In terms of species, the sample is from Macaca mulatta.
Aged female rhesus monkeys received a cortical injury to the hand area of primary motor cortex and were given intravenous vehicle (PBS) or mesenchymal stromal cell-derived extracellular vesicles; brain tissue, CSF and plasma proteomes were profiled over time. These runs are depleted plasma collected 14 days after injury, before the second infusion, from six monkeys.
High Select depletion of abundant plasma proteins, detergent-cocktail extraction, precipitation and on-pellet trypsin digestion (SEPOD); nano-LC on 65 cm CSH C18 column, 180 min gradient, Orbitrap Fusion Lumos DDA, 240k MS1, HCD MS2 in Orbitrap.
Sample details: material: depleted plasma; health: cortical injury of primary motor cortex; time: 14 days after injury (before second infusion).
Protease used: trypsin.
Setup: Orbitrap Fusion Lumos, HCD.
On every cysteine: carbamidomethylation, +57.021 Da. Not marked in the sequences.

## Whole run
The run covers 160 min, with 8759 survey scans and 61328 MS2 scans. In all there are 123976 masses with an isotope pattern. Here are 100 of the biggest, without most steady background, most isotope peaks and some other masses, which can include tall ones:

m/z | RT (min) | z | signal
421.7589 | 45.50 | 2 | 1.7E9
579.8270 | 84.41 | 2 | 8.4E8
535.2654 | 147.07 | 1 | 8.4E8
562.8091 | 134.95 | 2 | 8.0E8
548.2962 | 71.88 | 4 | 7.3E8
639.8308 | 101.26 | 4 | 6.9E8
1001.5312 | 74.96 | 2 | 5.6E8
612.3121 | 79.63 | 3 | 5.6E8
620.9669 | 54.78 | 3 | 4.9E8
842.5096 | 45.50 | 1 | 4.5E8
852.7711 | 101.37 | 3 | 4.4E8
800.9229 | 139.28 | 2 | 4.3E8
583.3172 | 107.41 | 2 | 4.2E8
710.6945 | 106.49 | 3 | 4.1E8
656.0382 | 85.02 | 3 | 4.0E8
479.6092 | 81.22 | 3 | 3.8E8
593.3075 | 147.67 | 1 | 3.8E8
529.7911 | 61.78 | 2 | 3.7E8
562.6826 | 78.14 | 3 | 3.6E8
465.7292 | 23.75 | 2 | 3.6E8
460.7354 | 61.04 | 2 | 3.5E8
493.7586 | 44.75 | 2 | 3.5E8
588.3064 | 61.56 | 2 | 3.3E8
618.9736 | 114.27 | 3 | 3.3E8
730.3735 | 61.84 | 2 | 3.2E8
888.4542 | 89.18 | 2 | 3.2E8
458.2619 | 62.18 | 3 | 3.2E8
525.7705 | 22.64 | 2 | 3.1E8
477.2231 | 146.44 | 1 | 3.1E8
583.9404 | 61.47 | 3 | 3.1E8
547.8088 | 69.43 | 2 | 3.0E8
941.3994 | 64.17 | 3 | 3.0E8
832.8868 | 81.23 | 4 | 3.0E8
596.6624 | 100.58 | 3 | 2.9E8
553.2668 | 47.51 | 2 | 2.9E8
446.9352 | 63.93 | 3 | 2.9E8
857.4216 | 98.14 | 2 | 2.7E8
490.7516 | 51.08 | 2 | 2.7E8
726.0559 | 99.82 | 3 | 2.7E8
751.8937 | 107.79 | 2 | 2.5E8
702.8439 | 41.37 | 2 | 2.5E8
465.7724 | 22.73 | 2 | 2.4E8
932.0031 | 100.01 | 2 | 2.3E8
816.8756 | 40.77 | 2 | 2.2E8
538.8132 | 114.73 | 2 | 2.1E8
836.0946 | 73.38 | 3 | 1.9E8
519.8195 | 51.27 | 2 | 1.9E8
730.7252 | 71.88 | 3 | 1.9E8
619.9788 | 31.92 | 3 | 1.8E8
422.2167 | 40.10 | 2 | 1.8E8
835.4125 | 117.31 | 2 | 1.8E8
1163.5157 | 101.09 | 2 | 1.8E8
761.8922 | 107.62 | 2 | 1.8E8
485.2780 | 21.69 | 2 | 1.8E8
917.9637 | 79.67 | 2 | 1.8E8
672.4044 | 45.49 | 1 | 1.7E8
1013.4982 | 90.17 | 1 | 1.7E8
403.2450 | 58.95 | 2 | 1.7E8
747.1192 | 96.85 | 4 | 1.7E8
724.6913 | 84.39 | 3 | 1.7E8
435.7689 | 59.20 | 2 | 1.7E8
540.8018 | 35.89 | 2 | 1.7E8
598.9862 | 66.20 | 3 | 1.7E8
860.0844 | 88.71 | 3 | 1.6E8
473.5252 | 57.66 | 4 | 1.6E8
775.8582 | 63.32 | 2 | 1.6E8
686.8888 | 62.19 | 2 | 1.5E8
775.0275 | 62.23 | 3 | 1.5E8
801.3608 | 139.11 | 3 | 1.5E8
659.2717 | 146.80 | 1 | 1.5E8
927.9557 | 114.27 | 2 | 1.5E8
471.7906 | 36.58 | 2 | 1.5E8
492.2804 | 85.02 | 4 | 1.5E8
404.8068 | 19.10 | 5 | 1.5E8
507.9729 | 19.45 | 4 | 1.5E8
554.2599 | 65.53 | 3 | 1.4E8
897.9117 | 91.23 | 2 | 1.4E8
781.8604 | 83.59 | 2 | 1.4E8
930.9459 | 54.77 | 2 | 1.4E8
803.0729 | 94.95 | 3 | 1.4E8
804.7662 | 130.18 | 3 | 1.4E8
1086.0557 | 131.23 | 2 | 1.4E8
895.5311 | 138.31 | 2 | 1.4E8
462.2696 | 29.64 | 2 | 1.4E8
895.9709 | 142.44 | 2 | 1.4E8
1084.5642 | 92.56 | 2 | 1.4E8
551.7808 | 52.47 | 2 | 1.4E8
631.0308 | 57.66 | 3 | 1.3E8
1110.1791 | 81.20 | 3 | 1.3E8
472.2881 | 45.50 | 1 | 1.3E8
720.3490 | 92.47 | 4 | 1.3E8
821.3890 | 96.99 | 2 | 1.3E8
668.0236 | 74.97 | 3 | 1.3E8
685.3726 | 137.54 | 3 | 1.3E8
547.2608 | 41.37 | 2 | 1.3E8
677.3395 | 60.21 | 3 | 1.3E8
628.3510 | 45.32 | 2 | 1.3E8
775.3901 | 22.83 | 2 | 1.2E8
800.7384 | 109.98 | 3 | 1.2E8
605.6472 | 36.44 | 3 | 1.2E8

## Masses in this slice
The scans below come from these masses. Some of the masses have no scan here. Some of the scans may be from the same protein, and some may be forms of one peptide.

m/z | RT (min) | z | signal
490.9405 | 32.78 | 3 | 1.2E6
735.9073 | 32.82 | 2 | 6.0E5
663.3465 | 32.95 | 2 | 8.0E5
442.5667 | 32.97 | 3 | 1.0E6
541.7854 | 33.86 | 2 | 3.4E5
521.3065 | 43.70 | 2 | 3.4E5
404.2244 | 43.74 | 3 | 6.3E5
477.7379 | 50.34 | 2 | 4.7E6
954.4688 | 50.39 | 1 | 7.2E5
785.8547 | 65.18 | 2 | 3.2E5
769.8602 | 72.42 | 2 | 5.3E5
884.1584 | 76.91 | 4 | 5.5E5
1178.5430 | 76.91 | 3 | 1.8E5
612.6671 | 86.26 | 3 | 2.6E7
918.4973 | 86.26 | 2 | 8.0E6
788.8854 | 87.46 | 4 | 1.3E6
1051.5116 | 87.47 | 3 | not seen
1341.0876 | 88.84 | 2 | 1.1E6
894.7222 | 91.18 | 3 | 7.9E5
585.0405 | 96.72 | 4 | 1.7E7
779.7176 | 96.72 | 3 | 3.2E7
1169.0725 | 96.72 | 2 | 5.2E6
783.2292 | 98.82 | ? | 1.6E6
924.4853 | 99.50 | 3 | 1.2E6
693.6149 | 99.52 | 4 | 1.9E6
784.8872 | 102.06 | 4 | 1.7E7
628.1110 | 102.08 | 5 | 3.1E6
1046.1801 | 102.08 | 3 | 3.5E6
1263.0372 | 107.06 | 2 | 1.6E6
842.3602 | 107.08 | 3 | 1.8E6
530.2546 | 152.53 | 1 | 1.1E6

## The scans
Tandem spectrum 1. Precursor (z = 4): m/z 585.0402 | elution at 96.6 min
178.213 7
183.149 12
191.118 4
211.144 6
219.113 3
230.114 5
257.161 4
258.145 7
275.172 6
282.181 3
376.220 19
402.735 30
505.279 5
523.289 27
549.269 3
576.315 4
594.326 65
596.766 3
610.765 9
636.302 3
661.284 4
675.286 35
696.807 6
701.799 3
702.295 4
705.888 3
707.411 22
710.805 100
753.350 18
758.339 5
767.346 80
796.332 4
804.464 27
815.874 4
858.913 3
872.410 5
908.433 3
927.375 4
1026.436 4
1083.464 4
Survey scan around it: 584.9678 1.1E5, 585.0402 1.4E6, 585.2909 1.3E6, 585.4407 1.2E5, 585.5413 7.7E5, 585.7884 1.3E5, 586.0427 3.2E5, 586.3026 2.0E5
Best candidate: KGDTFSCMVGHEALPLAFTQK
Match confidence: confident, 99%
From: IGHA*22 (IGHA, A0AA48P8J6)
Labelled peaks:
y2+	275.17
y3+	376.22
y4+	523.29
y5+	594.33
y6+	707.41
y7+	804.46
y7++	402.74
y13++	705.89
b5+	549.27
b6+	636.30
b7+	796.33
b8+	927.38
b9+	1026.44
b10+	1083.46
b11++	610.77
b12++	675.29
b13++	710.81
b14++	767.35
b15++	815.87
b16++	872.41
y2-H2O+	257.16
y2-NH3+	258.15
y4-H2O+	505.28
y5-H2O+	576.32
b13-H2O++	701.80
b13-NH3++	702.30
b14-H2O++	758.34
internal-LP-CO	183.15
internal-AF-CO	191.12
internal-LP	211.14
internal-AF	219.11
internal-TQ	230.11
internal-ALP	282.18

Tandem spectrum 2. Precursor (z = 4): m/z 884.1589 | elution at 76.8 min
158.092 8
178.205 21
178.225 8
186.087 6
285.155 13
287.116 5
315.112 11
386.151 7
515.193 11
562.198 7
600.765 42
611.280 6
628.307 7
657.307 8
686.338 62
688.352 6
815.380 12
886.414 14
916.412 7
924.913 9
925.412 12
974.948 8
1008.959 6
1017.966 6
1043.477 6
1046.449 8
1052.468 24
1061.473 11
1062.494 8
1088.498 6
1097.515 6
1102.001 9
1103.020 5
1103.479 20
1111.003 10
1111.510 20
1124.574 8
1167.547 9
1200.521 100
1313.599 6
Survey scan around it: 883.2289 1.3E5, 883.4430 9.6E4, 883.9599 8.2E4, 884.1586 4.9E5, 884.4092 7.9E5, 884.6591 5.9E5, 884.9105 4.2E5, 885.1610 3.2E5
Best candidate: NAVQQSPKRDPCGCYSVSSVLPGCAEPWNNR
Match confidence: fairly confident, 90%
From: IGHA*22 (IGHA, A0AA48P8J6)
Labelled peaks:
y5+	686.34
y6+	815.38
y7+	886.41
y8+	1046.45
y9+	1103.48
y10+	1200.52
y10++	600.77
y11+	1313.60
y11++	657.31
b2+	186.09
b3+	285.16
b6+	628.31
b10+	1124.57
b16++	924.91
b18++	1017.97
b19++	1061.47
b20++	1111.00
b21++	1167.55
b6-NH3+	611.28
b16-NH3++	916.41
b18-H2O++	1008.96
b19-H2O++	1052.47
b20-H2O++	1102.00
a2+	158.09
internal-PCG	315.11
internal-PGCA	386.15
internal-PGCAE	515.19
b16++ M+1	925.41
b20++ M+1	1111.51

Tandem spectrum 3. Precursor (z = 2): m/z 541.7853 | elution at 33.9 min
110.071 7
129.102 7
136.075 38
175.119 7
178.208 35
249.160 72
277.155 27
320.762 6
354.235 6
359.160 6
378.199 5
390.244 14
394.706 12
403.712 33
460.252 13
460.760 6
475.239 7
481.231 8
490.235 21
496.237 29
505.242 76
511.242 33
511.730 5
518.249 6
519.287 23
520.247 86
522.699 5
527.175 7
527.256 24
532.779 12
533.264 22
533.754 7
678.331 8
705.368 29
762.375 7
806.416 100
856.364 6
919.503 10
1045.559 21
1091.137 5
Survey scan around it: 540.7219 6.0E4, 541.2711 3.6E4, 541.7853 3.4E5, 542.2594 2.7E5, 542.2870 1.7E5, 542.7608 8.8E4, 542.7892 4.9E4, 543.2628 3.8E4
Best candidate: YLTWESRK
Match confidence: confident, 99%
From: IGHA*22 (IGHA, A0AA48P8J6)
Labelled peaks:
y3+	390.24
y4+	519.29
y5+	705.37
y6+	806.42
y6++	403.71
y7+	919.50
y7++	460.25
b2+	277.16
b3+	378.20
y1-H2O+	129.10
y6-H2O++	394.71
a2+	249.16
p-H2O++	532.78
p-NH3++	533.26
imm Y	136.08

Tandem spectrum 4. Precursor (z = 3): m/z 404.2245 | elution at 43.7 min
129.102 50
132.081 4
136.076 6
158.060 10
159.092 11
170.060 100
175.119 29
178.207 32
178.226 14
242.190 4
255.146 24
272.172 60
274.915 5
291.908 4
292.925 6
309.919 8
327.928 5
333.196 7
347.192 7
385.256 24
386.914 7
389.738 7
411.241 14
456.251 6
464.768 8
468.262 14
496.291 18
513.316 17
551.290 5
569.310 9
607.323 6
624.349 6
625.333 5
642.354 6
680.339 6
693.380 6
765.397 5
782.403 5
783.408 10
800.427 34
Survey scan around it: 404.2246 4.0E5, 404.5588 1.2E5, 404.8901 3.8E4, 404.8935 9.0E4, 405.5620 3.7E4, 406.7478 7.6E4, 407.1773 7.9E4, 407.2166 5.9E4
Best candidate: no reliable match

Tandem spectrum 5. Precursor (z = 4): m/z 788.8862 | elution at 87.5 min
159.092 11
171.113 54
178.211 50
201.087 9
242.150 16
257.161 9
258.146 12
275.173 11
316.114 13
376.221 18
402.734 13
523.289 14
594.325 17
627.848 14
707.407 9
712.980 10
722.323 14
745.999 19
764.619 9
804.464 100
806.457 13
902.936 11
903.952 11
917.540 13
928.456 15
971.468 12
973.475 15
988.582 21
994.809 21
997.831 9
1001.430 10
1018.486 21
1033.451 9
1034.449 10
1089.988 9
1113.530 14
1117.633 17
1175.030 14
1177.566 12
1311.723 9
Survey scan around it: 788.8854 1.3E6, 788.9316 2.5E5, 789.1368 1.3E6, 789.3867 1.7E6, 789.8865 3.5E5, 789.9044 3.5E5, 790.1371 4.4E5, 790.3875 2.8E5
Compared with scan 1, the neutral mass is about 815.38 Da heavier. The peaks in common include that scan's y2+, y3+, y4+, y5+, y6+, y7+ and y7++. Shifted by that mass, divided by the ion's charge: that scan's b14++ to 1175.03 (b21++ here).
Best candidate: VAAEDWKKGDTFSCM[Oxidation]VGHEALPLAFTQK
Match confidence: confident, 99%
From: IGHA*22 (IGHA, A0AA48P8J6)
Labelled peaks:
y2+	275.17
y3+	376.22
y4+	523.29
y5+	594.33
y6+	707.41
y7+	804.46
y7++	402.73
y8+	917.54
y9+	988.58
y10+	1117.63
y11++	627.85
y12+	1311.72
y16++	902.94
y26+++	994.81
y27+++	1018.49
b2+	171.11
b3+	242.15
b19+++	722.32
b20+++	746.00
b21++	1175.03
y2-H2O+	257.16
y2-NH3+	258.15
internal-AE	201.09
internal-AED	316.11
imm W	159.09

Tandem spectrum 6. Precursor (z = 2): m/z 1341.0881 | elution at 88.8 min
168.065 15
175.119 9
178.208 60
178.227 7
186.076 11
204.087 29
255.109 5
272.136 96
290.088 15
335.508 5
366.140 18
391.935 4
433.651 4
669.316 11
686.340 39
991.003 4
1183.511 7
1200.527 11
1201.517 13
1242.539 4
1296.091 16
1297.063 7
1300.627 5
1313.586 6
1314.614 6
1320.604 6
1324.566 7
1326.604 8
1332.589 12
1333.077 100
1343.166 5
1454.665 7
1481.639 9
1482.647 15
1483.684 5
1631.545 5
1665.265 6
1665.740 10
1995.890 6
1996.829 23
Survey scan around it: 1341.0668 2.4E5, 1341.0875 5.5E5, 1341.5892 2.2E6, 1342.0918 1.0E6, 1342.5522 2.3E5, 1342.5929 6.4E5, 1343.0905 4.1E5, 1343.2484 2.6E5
Against scan 2, the neutral mass is about 852.44 Da lighter. Shared peaks include that scan's y5+, y10+ and y11+. Moved by the same mass: that scan's b10+ to 272.14 (b2+ here).
Best candidate: RDPCGCYSVSSVLPGCAEPWNNR
Match confidence: tentative, 60%
Other contenders: something unlisted, tentative, 40%
From: IGHA*22 (IGHA, A0AA48P8J6), if the peptide is right
Labelled peaks:
y1+	175.12
y5+	686.34
y10+	1200.53
y11+	1313.59
b2+	272.14
b13+	1481.64
y5-NH3+	669.32
y10-NH3+	1183.51
b2-NH3+	255.11
p-NH3++	1332.59
b13+ M+1	1482.65

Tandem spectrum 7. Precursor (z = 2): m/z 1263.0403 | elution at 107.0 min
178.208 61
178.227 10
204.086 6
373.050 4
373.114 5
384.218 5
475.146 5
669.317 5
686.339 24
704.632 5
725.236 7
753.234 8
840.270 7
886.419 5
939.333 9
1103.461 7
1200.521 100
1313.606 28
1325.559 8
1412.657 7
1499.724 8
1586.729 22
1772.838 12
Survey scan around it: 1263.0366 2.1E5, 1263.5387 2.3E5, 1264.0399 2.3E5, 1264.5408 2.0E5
Against scan 2, this peptide measures about 1008.54 Da lighter. The peaks in common include scan 2's y5+, y7+, y9+, y10+ and y11+.
Best candidate: DPCGCYSVSSVLPGCAEPWNNR
Match confidence: confident, 99%
From: IGHA*22 (IGHA, A0AA48P8J6)
Labelled peaks:
y5+	686.34
y7+	886.42
y9+	1103.46
y10+	1200.52
y11+	1313.61
y12+	1412.66
y13+	1499.72
y14+	1586.73
y16+	1772.84
b3+	373.11
b6+	753.23
b7+	840.27
b8+	939.33
b12+	1325.56
y5-NH3+	669.32
a6+	725.24
internal-PCGC	475.15

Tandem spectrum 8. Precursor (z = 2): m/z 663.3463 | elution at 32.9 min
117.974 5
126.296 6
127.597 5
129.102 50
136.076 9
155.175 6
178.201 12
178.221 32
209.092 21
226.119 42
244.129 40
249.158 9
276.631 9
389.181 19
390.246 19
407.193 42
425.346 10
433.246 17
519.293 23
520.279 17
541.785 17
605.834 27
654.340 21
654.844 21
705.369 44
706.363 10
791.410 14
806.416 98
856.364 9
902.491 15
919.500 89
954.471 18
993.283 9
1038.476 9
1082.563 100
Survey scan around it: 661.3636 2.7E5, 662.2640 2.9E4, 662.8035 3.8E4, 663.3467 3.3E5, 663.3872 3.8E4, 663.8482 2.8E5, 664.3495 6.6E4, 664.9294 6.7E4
Relative to scan 3, the neutral mass is about 243.12 Da heavier. Shared peaks include scan 3's y3+, y4+, y5+, y6+ and y7+. Shifted by that mass: that scan's b2+ to 520.28 (b4+ here).
Best candidate: DKYLTWESRK
Match confidence: confident, 99%
From: IGHA*22 (IGHA, A0AA48P8J6)
Labelled peaks:
y3+	390.25
y4+	519.29
y5+	705.37
y6+	806.42
y7+	919.50
y8+	1082.56
y8++	541.79
y9++	605.83
b2+	244.13
b3+	407.19
b4+	520.28
y1-H2O+	129.10
b2-H2O+	226.12
b3-H2O+	389.18
p-H2O++	654.34
imm Y	136.08
p-H2O++ M+1	654.84

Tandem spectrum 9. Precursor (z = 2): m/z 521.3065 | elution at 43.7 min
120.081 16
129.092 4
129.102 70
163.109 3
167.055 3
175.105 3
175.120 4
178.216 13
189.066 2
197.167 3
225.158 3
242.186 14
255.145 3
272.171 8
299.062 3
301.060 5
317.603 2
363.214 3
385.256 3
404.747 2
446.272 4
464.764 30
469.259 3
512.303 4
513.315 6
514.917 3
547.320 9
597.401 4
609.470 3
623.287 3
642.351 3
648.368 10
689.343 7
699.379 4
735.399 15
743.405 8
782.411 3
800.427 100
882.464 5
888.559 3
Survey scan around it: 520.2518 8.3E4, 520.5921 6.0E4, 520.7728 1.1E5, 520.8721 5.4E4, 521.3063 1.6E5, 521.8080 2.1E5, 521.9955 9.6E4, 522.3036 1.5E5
Best candidate: LKGTEQLPR
Match confidence: confident, 99%
From: IGHA*22 (IGHA, A0AA48P8J6)
Labelled peaks:
y1+	175.12
y2+	272.17
y3+	385.26
y4+	513.32
y5+	642.35
y6+	743.41
y7+	800.43
y8++	464.76
b2+	242.19
y2-NH3+	255.15
y7-H2O+	782.41
b2-NH3+	225.16
p-H2O++	512.30

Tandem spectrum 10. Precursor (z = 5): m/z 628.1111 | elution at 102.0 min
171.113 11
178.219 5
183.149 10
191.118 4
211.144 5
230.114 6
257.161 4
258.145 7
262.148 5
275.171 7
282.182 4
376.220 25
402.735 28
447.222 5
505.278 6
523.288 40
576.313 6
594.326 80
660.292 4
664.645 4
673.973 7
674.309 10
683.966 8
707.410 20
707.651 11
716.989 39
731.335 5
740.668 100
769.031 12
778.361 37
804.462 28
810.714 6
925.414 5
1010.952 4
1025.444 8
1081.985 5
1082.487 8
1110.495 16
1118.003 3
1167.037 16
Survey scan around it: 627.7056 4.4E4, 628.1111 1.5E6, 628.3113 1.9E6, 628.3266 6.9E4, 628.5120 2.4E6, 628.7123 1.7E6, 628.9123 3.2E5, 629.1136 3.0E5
Relative to scan 5, this peptide measures about 16.00 Da lighter. Shared peaks include that scan's b2+, y2+, y3+, y4+, y5+, y6+, y7+ and y7++. Moved by the same mass, divided by the ion's charge: scan 5's b19+++ to 716.99, b20+++ to 740.67, b21++ to 1167.04.
Best candidate: VAAEDWKKGDTFSCMVGHEALPLAFTQK
Match confidence: fairly confident, 90%
From: IGHA*22 (IGHA, A0AA48P8J6)
Labelled peaks:
y2+	275.17
y3+	376.22
y4+	523.29
y4++	262.15
y5+	594.33
y6+	707.41
y7+	804.46
y7++	402.74
b2+	171.11
b18+++	673.97
b19+++	716.99
b20++	1110.50
b20+++	740.67
b21++	1167.04
b21+++	778.36
b22+++	810.71
y2-H2O+	257.16
y2-NH3+	258.15
y4-H2O+	505.28
y5-H2O+	576.31
internal-LP-CO	183.15
internal-LP	211.14
internal-TQ	230.11
internal-ALP	282.18
b18+++ M+1	674.31

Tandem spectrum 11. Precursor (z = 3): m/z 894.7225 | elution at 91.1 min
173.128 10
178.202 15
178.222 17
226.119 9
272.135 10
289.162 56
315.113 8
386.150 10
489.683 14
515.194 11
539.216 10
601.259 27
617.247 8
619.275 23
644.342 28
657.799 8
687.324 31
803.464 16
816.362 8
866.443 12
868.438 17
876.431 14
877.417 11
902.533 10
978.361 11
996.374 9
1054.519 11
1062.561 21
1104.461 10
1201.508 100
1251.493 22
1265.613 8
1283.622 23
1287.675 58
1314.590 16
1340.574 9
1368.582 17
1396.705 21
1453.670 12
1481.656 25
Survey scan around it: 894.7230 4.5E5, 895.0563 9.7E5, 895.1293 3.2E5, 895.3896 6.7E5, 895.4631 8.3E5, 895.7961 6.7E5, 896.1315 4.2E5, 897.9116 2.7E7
Best candidate: RDPCGCYSVSSVLPGCAEPWN[Deamidated]NR
Match confidence: fairly confident, 90%
From: IGHA*22 (IGHA, A0AA48P8J6)
Labelled peaks:
y2+	289.16
y5+	687.32
y6+	816.36
y9+	1104.46
y10+	1201.51
y10++	601.26
y11+	1314.59
y11++	657.80
b2+	272.14
b8+	996.37
b12+	1368.58
b13+	1481.66
b8-H2O+	978.36
b8-H2O++	489.68
b9-H2O++	539.22
b11-H2O+	1251.49
a12+	1340.57
internal-PCG	315.11
internal-PGCA	386.15
internal-PGCAE	515.19

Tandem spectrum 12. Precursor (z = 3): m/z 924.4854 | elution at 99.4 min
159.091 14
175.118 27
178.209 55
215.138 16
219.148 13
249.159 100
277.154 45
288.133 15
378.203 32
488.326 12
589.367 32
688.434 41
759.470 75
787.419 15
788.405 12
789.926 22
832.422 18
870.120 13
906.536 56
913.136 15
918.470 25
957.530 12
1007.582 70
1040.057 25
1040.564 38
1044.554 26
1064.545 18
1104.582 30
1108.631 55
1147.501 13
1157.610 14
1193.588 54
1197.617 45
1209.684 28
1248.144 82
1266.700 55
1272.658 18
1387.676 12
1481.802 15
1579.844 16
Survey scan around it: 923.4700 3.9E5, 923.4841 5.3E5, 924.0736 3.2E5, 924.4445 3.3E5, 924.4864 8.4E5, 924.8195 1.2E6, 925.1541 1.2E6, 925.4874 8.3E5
Against scan 3, the neutral mass is about 1688.88 Da heavier. Shared peaks include that scan's b2+ and b3+. Moved by the same mass, divided by the ion's charge: scan 3's y6++ to 1248.14 (y22++ here).
Best candidate: YLTWESRKEPSQGTTTFAVTSILR
Match confidence: confident, 99%
From: IGHA*22 (IGHA, A0AA48P8J6)
Labelled peaks:
y1+	175.12
y4+	488.33
y5+	589.37
y6+	688.43
y7+	759.47
y8+	906.54
y9+	1007.58
y10+	1108.63
y11+	1209.68
y12+	1266.70
y14+	1481.80
y15++	789.93
y19++	1040.06
y20++	1104.58
y21++	1197.62
y22++	1248.14
b2+	277.15
b3+	378.20
b8+	1064.55
b9+	1193.59
a2+	249.16
p-H2O+++	918.47
internal-LT	215.14
internal-TW	288.13
imm W	159.09
y19++ M+1	1040.56

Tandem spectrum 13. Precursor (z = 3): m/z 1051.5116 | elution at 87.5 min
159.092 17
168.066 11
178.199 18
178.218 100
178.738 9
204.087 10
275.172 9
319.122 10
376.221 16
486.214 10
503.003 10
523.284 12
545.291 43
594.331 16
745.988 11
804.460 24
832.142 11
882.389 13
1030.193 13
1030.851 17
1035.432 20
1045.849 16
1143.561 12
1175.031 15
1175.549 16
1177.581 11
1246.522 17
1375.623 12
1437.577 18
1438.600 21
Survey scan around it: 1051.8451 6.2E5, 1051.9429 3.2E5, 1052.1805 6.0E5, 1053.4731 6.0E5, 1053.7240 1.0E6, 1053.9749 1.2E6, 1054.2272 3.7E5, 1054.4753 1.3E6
Same neutral mass as scan 5, in a different charge state and at about the same time. The peaks in common include that scan's b21++, y2+, y3+, y4+, y5+ and y7+.
Best candidate: VAAEDWKKGDTFSCM[Oxidation]VGHEALPLAFTQK
Match confidence: tentative, 60%
Other contenders: something unlisted, tentative, 40%
From: IGHA*22 (IGHA, A0AA48P8J6), if the peptide is right
Labelled peaks:
y2+	275.17
y3+	376.22
y4+	523.28
y5+	594.33
y7+	804.46
b5+	486.21
b21++	1175.03
p-NH3+++	1045.85
imm W	159.09

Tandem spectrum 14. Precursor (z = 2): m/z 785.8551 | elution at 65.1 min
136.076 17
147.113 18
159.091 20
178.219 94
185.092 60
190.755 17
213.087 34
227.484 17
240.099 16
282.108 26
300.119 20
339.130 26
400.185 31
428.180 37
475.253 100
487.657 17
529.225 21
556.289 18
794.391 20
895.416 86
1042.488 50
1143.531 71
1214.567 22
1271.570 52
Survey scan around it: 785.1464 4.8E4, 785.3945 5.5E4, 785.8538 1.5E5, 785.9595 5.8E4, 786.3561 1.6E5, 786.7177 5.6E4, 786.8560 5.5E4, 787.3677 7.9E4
Best candidate: DPSGATFTW[Dioxidation]TPSSGK
Match confidence: fairly confident, 85%
Other contenders: something unlisted, doubtful, 15%
From: IGHA*22 (IGHA, A0AA48P8J6)
Labelled peaks:
y1+	147.11
y5+	475.25
y8+	895.42
y9+	1042.49
y10+	1143.53
y11+	1214.57
b2+	213.09
b3+	300.12
b5+	428.18
b6+	529.23
b3-H2O+	282.11
b4-H2O+	339.13
a2+	185.09
a5+	400.19
imm W	159.09

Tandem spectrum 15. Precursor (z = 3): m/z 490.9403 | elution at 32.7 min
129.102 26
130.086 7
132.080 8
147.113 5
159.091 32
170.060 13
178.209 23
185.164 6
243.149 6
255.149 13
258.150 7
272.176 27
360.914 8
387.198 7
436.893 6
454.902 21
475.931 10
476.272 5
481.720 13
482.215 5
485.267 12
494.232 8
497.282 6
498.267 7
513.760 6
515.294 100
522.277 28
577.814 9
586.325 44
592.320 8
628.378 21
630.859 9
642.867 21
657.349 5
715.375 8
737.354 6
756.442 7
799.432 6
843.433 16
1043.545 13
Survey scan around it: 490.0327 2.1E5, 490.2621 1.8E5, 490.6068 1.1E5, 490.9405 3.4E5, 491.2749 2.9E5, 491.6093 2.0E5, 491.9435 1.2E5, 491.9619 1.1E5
Best candidate: WLKGTEQLPRDK
Match confidence: confident, 98%
From: IGHA*22 (IGHA, A0AA48P8J6)
Labelled peaks:
y1+	147.11
y4+	515.29
y4++	258.15
y5+	628.38
y6+	756.44
y9+	1043.55
y9++	522.28
y11++	642.87
b4++	243.15
b6+	715.38
b7+	843.43
y1-H2O+	129.10
y1-NH3+	130.09
y4-H2O+	497.28
y4-NH3+	498.27
y9-NH3++	513.76
y10-NH3++	577.81
a2+	272.18
p-NH3+++	485.27
imm W	159.09

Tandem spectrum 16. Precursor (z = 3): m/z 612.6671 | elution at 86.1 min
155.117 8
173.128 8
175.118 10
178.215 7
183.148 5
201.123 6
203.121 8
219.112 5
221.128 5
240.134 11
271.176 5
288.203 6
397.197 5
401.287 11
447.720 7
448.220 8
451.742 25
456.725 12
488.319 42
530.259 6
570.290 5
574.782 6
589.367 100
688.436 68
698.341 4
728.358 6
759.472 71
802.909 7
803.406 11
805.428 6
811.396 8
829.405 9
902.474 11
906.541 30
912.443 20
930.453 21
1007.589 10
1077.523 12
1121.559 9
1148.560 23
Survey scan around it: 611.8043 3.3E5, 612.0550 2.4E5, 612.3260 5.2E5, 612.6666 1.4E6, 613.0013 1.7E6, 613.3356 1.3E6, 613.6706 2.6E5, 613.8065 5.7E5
Relative to scan 12, this peptide measures about 935.45 Da lighter. Recurring here: scan 12's y1+, y4+, y5+, y6+, y7+, y8+ and y9+.
Best candidate: KEPSQGTTTFAVTSILR
Match confidence: confident, 99%
From: IGHA*22 (IGHA, A0AA48P8J6)
Labelled peaks:
y1+	175.12
y2+	288.20
y3+	401.29
y4+	488.32
y5+	589.37
y6+	688.44
y7+	759.47
y8+	906.54
y9+	1007.59
b5+	570.29
b7+	728.36
b8+	829.41
b9+	930.45
b10+	1077.52
b11+	1148.56
b11++	574.78
y2-NH3+	271.18
b2-H2O+	240.13
b8-H2O+	811.40
b9-H2O+	912.44
b9-H2O++	456.73
b10-H2O++	530.26
internal-VT-CO	173.13
internal-VT	201.12
internal-FA	219.11

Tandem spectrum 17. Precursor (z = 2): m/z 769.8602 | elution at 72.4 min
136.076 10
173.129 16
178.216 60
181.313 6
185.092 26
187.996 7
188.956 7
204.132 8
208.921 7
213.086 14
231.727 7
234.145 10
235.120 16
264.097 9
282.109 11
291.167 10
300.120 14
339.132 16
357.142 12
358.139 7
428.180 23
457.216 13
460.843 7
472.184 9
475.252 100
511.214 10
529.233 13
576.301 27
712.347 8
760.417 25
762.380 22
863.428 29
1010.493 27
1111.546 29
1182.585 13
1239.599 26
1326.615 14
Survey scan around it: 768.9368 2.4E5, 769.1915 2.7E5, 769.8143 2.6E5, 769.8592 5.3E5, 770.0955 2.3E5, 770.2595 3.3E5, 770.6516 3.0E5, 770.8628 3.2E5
Compared with scan 14, this peptide measures about 31.99 Da lighter. The peaks in common include scan 14's b2+, b3+, b5+, b6+ and y5+. Shifted by that mass: scan 14's y8+ to 863.43, y9+ to 1010.49, y10+ to 1111.55, y11+ to 1182.59.
Best candidate: DPSGATFTWTPSSGK
Match confidence: confident, 99%
From: IGHA*22 (IGHA, A0AA48P8J6)
Labelled peaks:
y2+	204.13
y3+	291.17
y5+	475.25
y6+	576.30
y7+	762.38
y8+	863.43
y9+	1010.49
y10+	1111.55
y11+	1182.59
y12+	1239.60
y13+	1326.62
y14++	712.35
b2+	213.09
b3+	300.12
b4+	357.14
b5+	428.18
b6+	529.23
b3-H2O+	282.11
b4-H2O+	339.13
b6-H2O+	511.21
a2+	185.09

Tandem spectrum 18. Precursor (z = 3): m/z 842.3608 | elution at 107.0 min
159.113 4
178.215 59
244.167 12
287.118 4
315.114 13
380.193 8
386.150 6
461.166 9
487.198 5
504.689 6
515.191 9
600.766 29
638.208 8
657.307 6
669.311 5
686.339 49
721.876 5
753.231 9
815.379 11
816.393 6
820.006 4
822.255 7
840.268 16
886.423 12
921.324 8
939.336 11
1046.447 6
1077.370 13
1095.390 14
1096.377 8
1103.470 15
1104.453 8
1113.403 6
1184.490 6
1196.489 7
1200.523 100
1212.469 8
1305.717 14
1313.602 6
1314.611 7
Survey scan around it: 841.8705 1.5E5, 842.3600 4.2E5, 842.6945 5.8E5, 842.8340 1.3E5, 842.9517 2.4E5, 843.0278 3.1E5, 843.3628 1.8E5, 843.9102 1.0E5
The same neutral mass as scan 7, at another charge and at about the same time. Recurring here: scan 7's b6+, b7+, b8+, y5+, y7+, y9+, y10+ and y11+.
Best candidate: DPCGCYSVSSVLPGCAEPWNNR
Match confidence: confident, 99%
From: IGHA*22 (IGHA, A0AA48P8J6)
Labelled peaks:
y5+	686.34
y6+	815.38
y7+	886.42
y8+	1046.45
y9+	1103.47
y10+	1200.52
y10++	600.77
y11+	1313.60
y11++	657.31
b6+	753.23
b7+	840.27
b8+	939.34
b10+	1113.40
b11+	1212.47
y5-NH3+	669.31
b7-H2O+	822.26
b8-H2O+	921.32
b10-H2O+	1095.39
internal-PCG	315.11
internal-PGCA	386.15
internal-PGCAE	515.19
internal-PCGCY	638.21
y11+ M+1	1314.61

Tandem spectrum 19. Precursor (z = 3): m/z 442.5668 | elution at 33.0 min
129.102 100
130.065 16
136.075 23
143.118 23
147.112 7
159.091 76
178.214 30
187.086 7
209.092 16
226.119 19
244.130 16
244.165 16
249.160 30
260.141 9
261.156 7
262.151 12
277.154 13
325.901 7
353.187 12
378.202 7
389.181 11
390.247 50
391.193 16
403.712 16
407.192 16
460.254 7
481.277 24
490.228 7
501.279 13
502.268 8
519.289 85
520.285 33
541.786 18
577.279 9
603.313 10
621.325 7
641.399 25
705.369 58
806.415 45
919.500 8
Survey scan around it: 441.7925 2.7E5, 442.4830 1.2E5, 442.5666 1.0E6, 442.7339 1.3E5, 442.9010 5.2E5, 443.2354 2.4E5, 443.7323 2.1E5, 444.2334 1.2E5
The same neutral mass as scan 8, at another charge and at about the same time. The peaks in common include that scan's b2+, b3+, y3+, y4+, y5+, y6+, y7+ and y8++.
Best candidate: DKYLTWESRK
Match confidence: confident, 99%
From: IGHA*22 (IGHA, A0AA48P8J6)
Labelled peaks:
y1+	147.11
y3+	390.25
y4+	519.29
y5+	705.37
y5++	353.19
y6+	806.42
y6++	403.71
y7+	919.50
y7++	460.25
y8++	541.79
b2+	244.13
b3+	407.19
b5+	621.33
y1-H2O+	129.10
y4-H2O+	501.28
b2-H2O+	226.12
b3-H2O+	389.18
b4-H2O+	502.27
b5-H2O+	603.31
internal-YL-CO	249.16
internal-YL	277.15
internal-YLT	378.20
imm Y	136.08
imm W	159.09

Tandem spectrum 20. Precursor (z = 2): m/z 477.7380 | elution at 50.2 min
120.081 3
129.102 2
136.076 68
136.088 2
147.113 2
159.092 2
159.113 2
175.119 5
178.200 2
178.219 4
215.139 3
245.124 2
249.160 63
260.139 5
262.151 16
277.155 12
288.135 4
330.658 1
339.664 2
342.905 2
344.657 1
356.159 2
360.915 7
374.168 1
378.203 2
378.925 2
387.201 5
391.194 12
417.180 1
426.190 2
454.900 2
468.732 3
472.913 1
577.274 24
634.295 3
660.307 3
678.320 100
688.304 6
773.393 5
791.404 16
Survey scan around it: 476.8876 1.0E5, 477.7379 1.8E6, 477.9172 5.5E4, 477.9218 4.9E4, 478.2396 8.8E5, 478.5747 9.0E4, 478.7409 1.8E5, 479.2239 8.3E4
Relative to scan 3, this peptide measures about 128.09 Da lighter. Recurring here: scan 3's b2+ and b3+. Moved by the same mass, divided by the ion's charge: scan 3's y3+ to 262.15 (y2+ here), y4+ to 391.19 (y3+ here), y5+ to 577.27 (y4+ here), y6+ to 678.32 (y5+ here), y6++ to 339.66 (y5++ here).
Best candidate: YLTWESR
Match confidence: confident, 99%
From: IGHA*22 (IGHA, A0AA48P8J6)
Labelled peaks:
y1+	175.12
y2+	262.15
y3+	391.19
y4+	577.27
y5+	678.32
y5++	339.66
y6+	791.40
b2+	277.16
b3+	378.20
y2-NH3+	245.12
y3-NH3+	374.17
y5-H2O+	660.31
y5-H2O++	330.66
y6-H2O+	773.39
y6-H2O++	387.20
a2+	249.16
p-H2O++	468.73
internal-LT	215.14
internal-TW-CO	260.14
internal-TW	288.14
internal-TWE	417.18
imm Y	136.08
imm W	159.09

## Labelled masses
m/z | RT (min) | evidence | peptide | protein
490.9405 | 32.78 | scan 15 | WLKGTEQLPRDK | IGHA
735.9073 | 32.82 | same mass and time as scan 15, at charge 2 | WLKGTEQLPRDK | IGHA
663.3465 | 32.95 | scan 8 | DKYLTWESRK | IGHA
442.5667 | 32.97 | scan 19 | DKYLTWESRK | IGHA
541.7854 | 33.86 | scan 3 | YLTWESRK | IGHA
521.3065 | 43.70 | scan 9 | LKGTEQLPR | IGHA
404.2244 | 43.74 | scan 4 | unknown | -
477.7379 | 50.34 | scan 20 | YLTWESR | IGHA
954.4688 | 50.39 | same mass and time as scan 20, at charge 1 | YLTWESR | IGHA
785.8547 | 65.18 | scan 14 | DPSGATFTW[Dioxidation]TPSSGK | IGHA
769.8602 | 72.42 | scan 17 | DPSGATFTWTPSSGK | IGHA
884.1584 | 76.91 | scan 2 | NAVQQSPKRDPCGCYSVSSVLPGCAEPWNNR | IGHA
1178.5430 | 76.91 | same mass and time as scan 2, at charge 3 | NAVQQSPKRDPCGCYSVSSVLPGCAEPWNNR | IGHA
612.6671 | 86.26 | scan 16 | KEPSQGTTTFAVTSILR | IGHA
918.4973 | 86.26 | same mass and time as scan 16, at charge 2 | KEPSQGTTTFAVTSILR | IGHA
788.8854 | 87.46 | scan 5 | VAAEDWKKGDTFSCM[Oxidation]VGHEALPLAFTQK | IGHA
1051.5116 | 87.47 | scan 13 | VAAEDWKKGDTFSCM[Oxidation]VGHEALPLAFTQK (uncertain) | IGHA, if the peptide is right
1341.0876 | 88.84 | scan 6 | RDPCGCYSVSSVLPGCAEPWNNR (uncertain) | IGHA, if the peptide is right
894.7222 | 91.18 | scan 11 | RDPCGCYSVSSVLPGCAEPWN[Deamidated]NR | IGHA
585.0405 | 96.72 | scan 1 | KGDTFSCMVGHEALPLAFTQK | IGHA
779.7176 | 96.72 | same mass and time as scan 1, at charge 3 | KGDTFSCMVGHEALPLAFTQK | IGHA
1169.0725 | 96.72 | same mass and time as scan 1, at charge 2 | KGDTFSCMVGHEALPLAFTQK | IGHA
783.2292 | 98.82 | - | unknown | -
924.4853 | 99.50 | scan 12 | YLTWESRKEPSQGTTTFAVTSILR | IGHA
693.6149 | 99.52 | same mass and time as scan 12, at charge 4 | YLTWESRKEPSQGTTTFAVTSILR | IGHA
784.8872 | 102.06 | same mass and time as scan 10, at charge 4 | VAAEDWKKGDTFSCMVGHEALPLAFTQK | IGHA
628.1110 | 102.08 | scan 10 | VAAEDWKKGDTFSCMVGHEALPLAFTQK | IGHA
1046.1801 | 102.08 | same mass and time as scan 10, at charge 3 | VAAEDWKKGDTFSCMVGHEALPLAFTQK | IGHA
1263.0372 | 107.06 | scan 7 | DPCGCYSVSSVLPGCAEPWNNR | IGHA
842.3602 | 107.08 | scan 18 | DPCGCYSVSSVLPGCAEPWNNR | IGHA
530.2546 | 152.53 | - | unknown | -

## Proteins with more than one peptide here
- Scans 1, 2, 3, 5, 7, 8, 9, 10, 11, 12, 14, 15, 16, 17, 18, 19 and 20: 13 peptides of IGHA*22 (IGHA, A0AA48P8J6). These scans cover residues 142-187 and 252-315 of its 341 residues. Scans 6 and 13 may belong here too.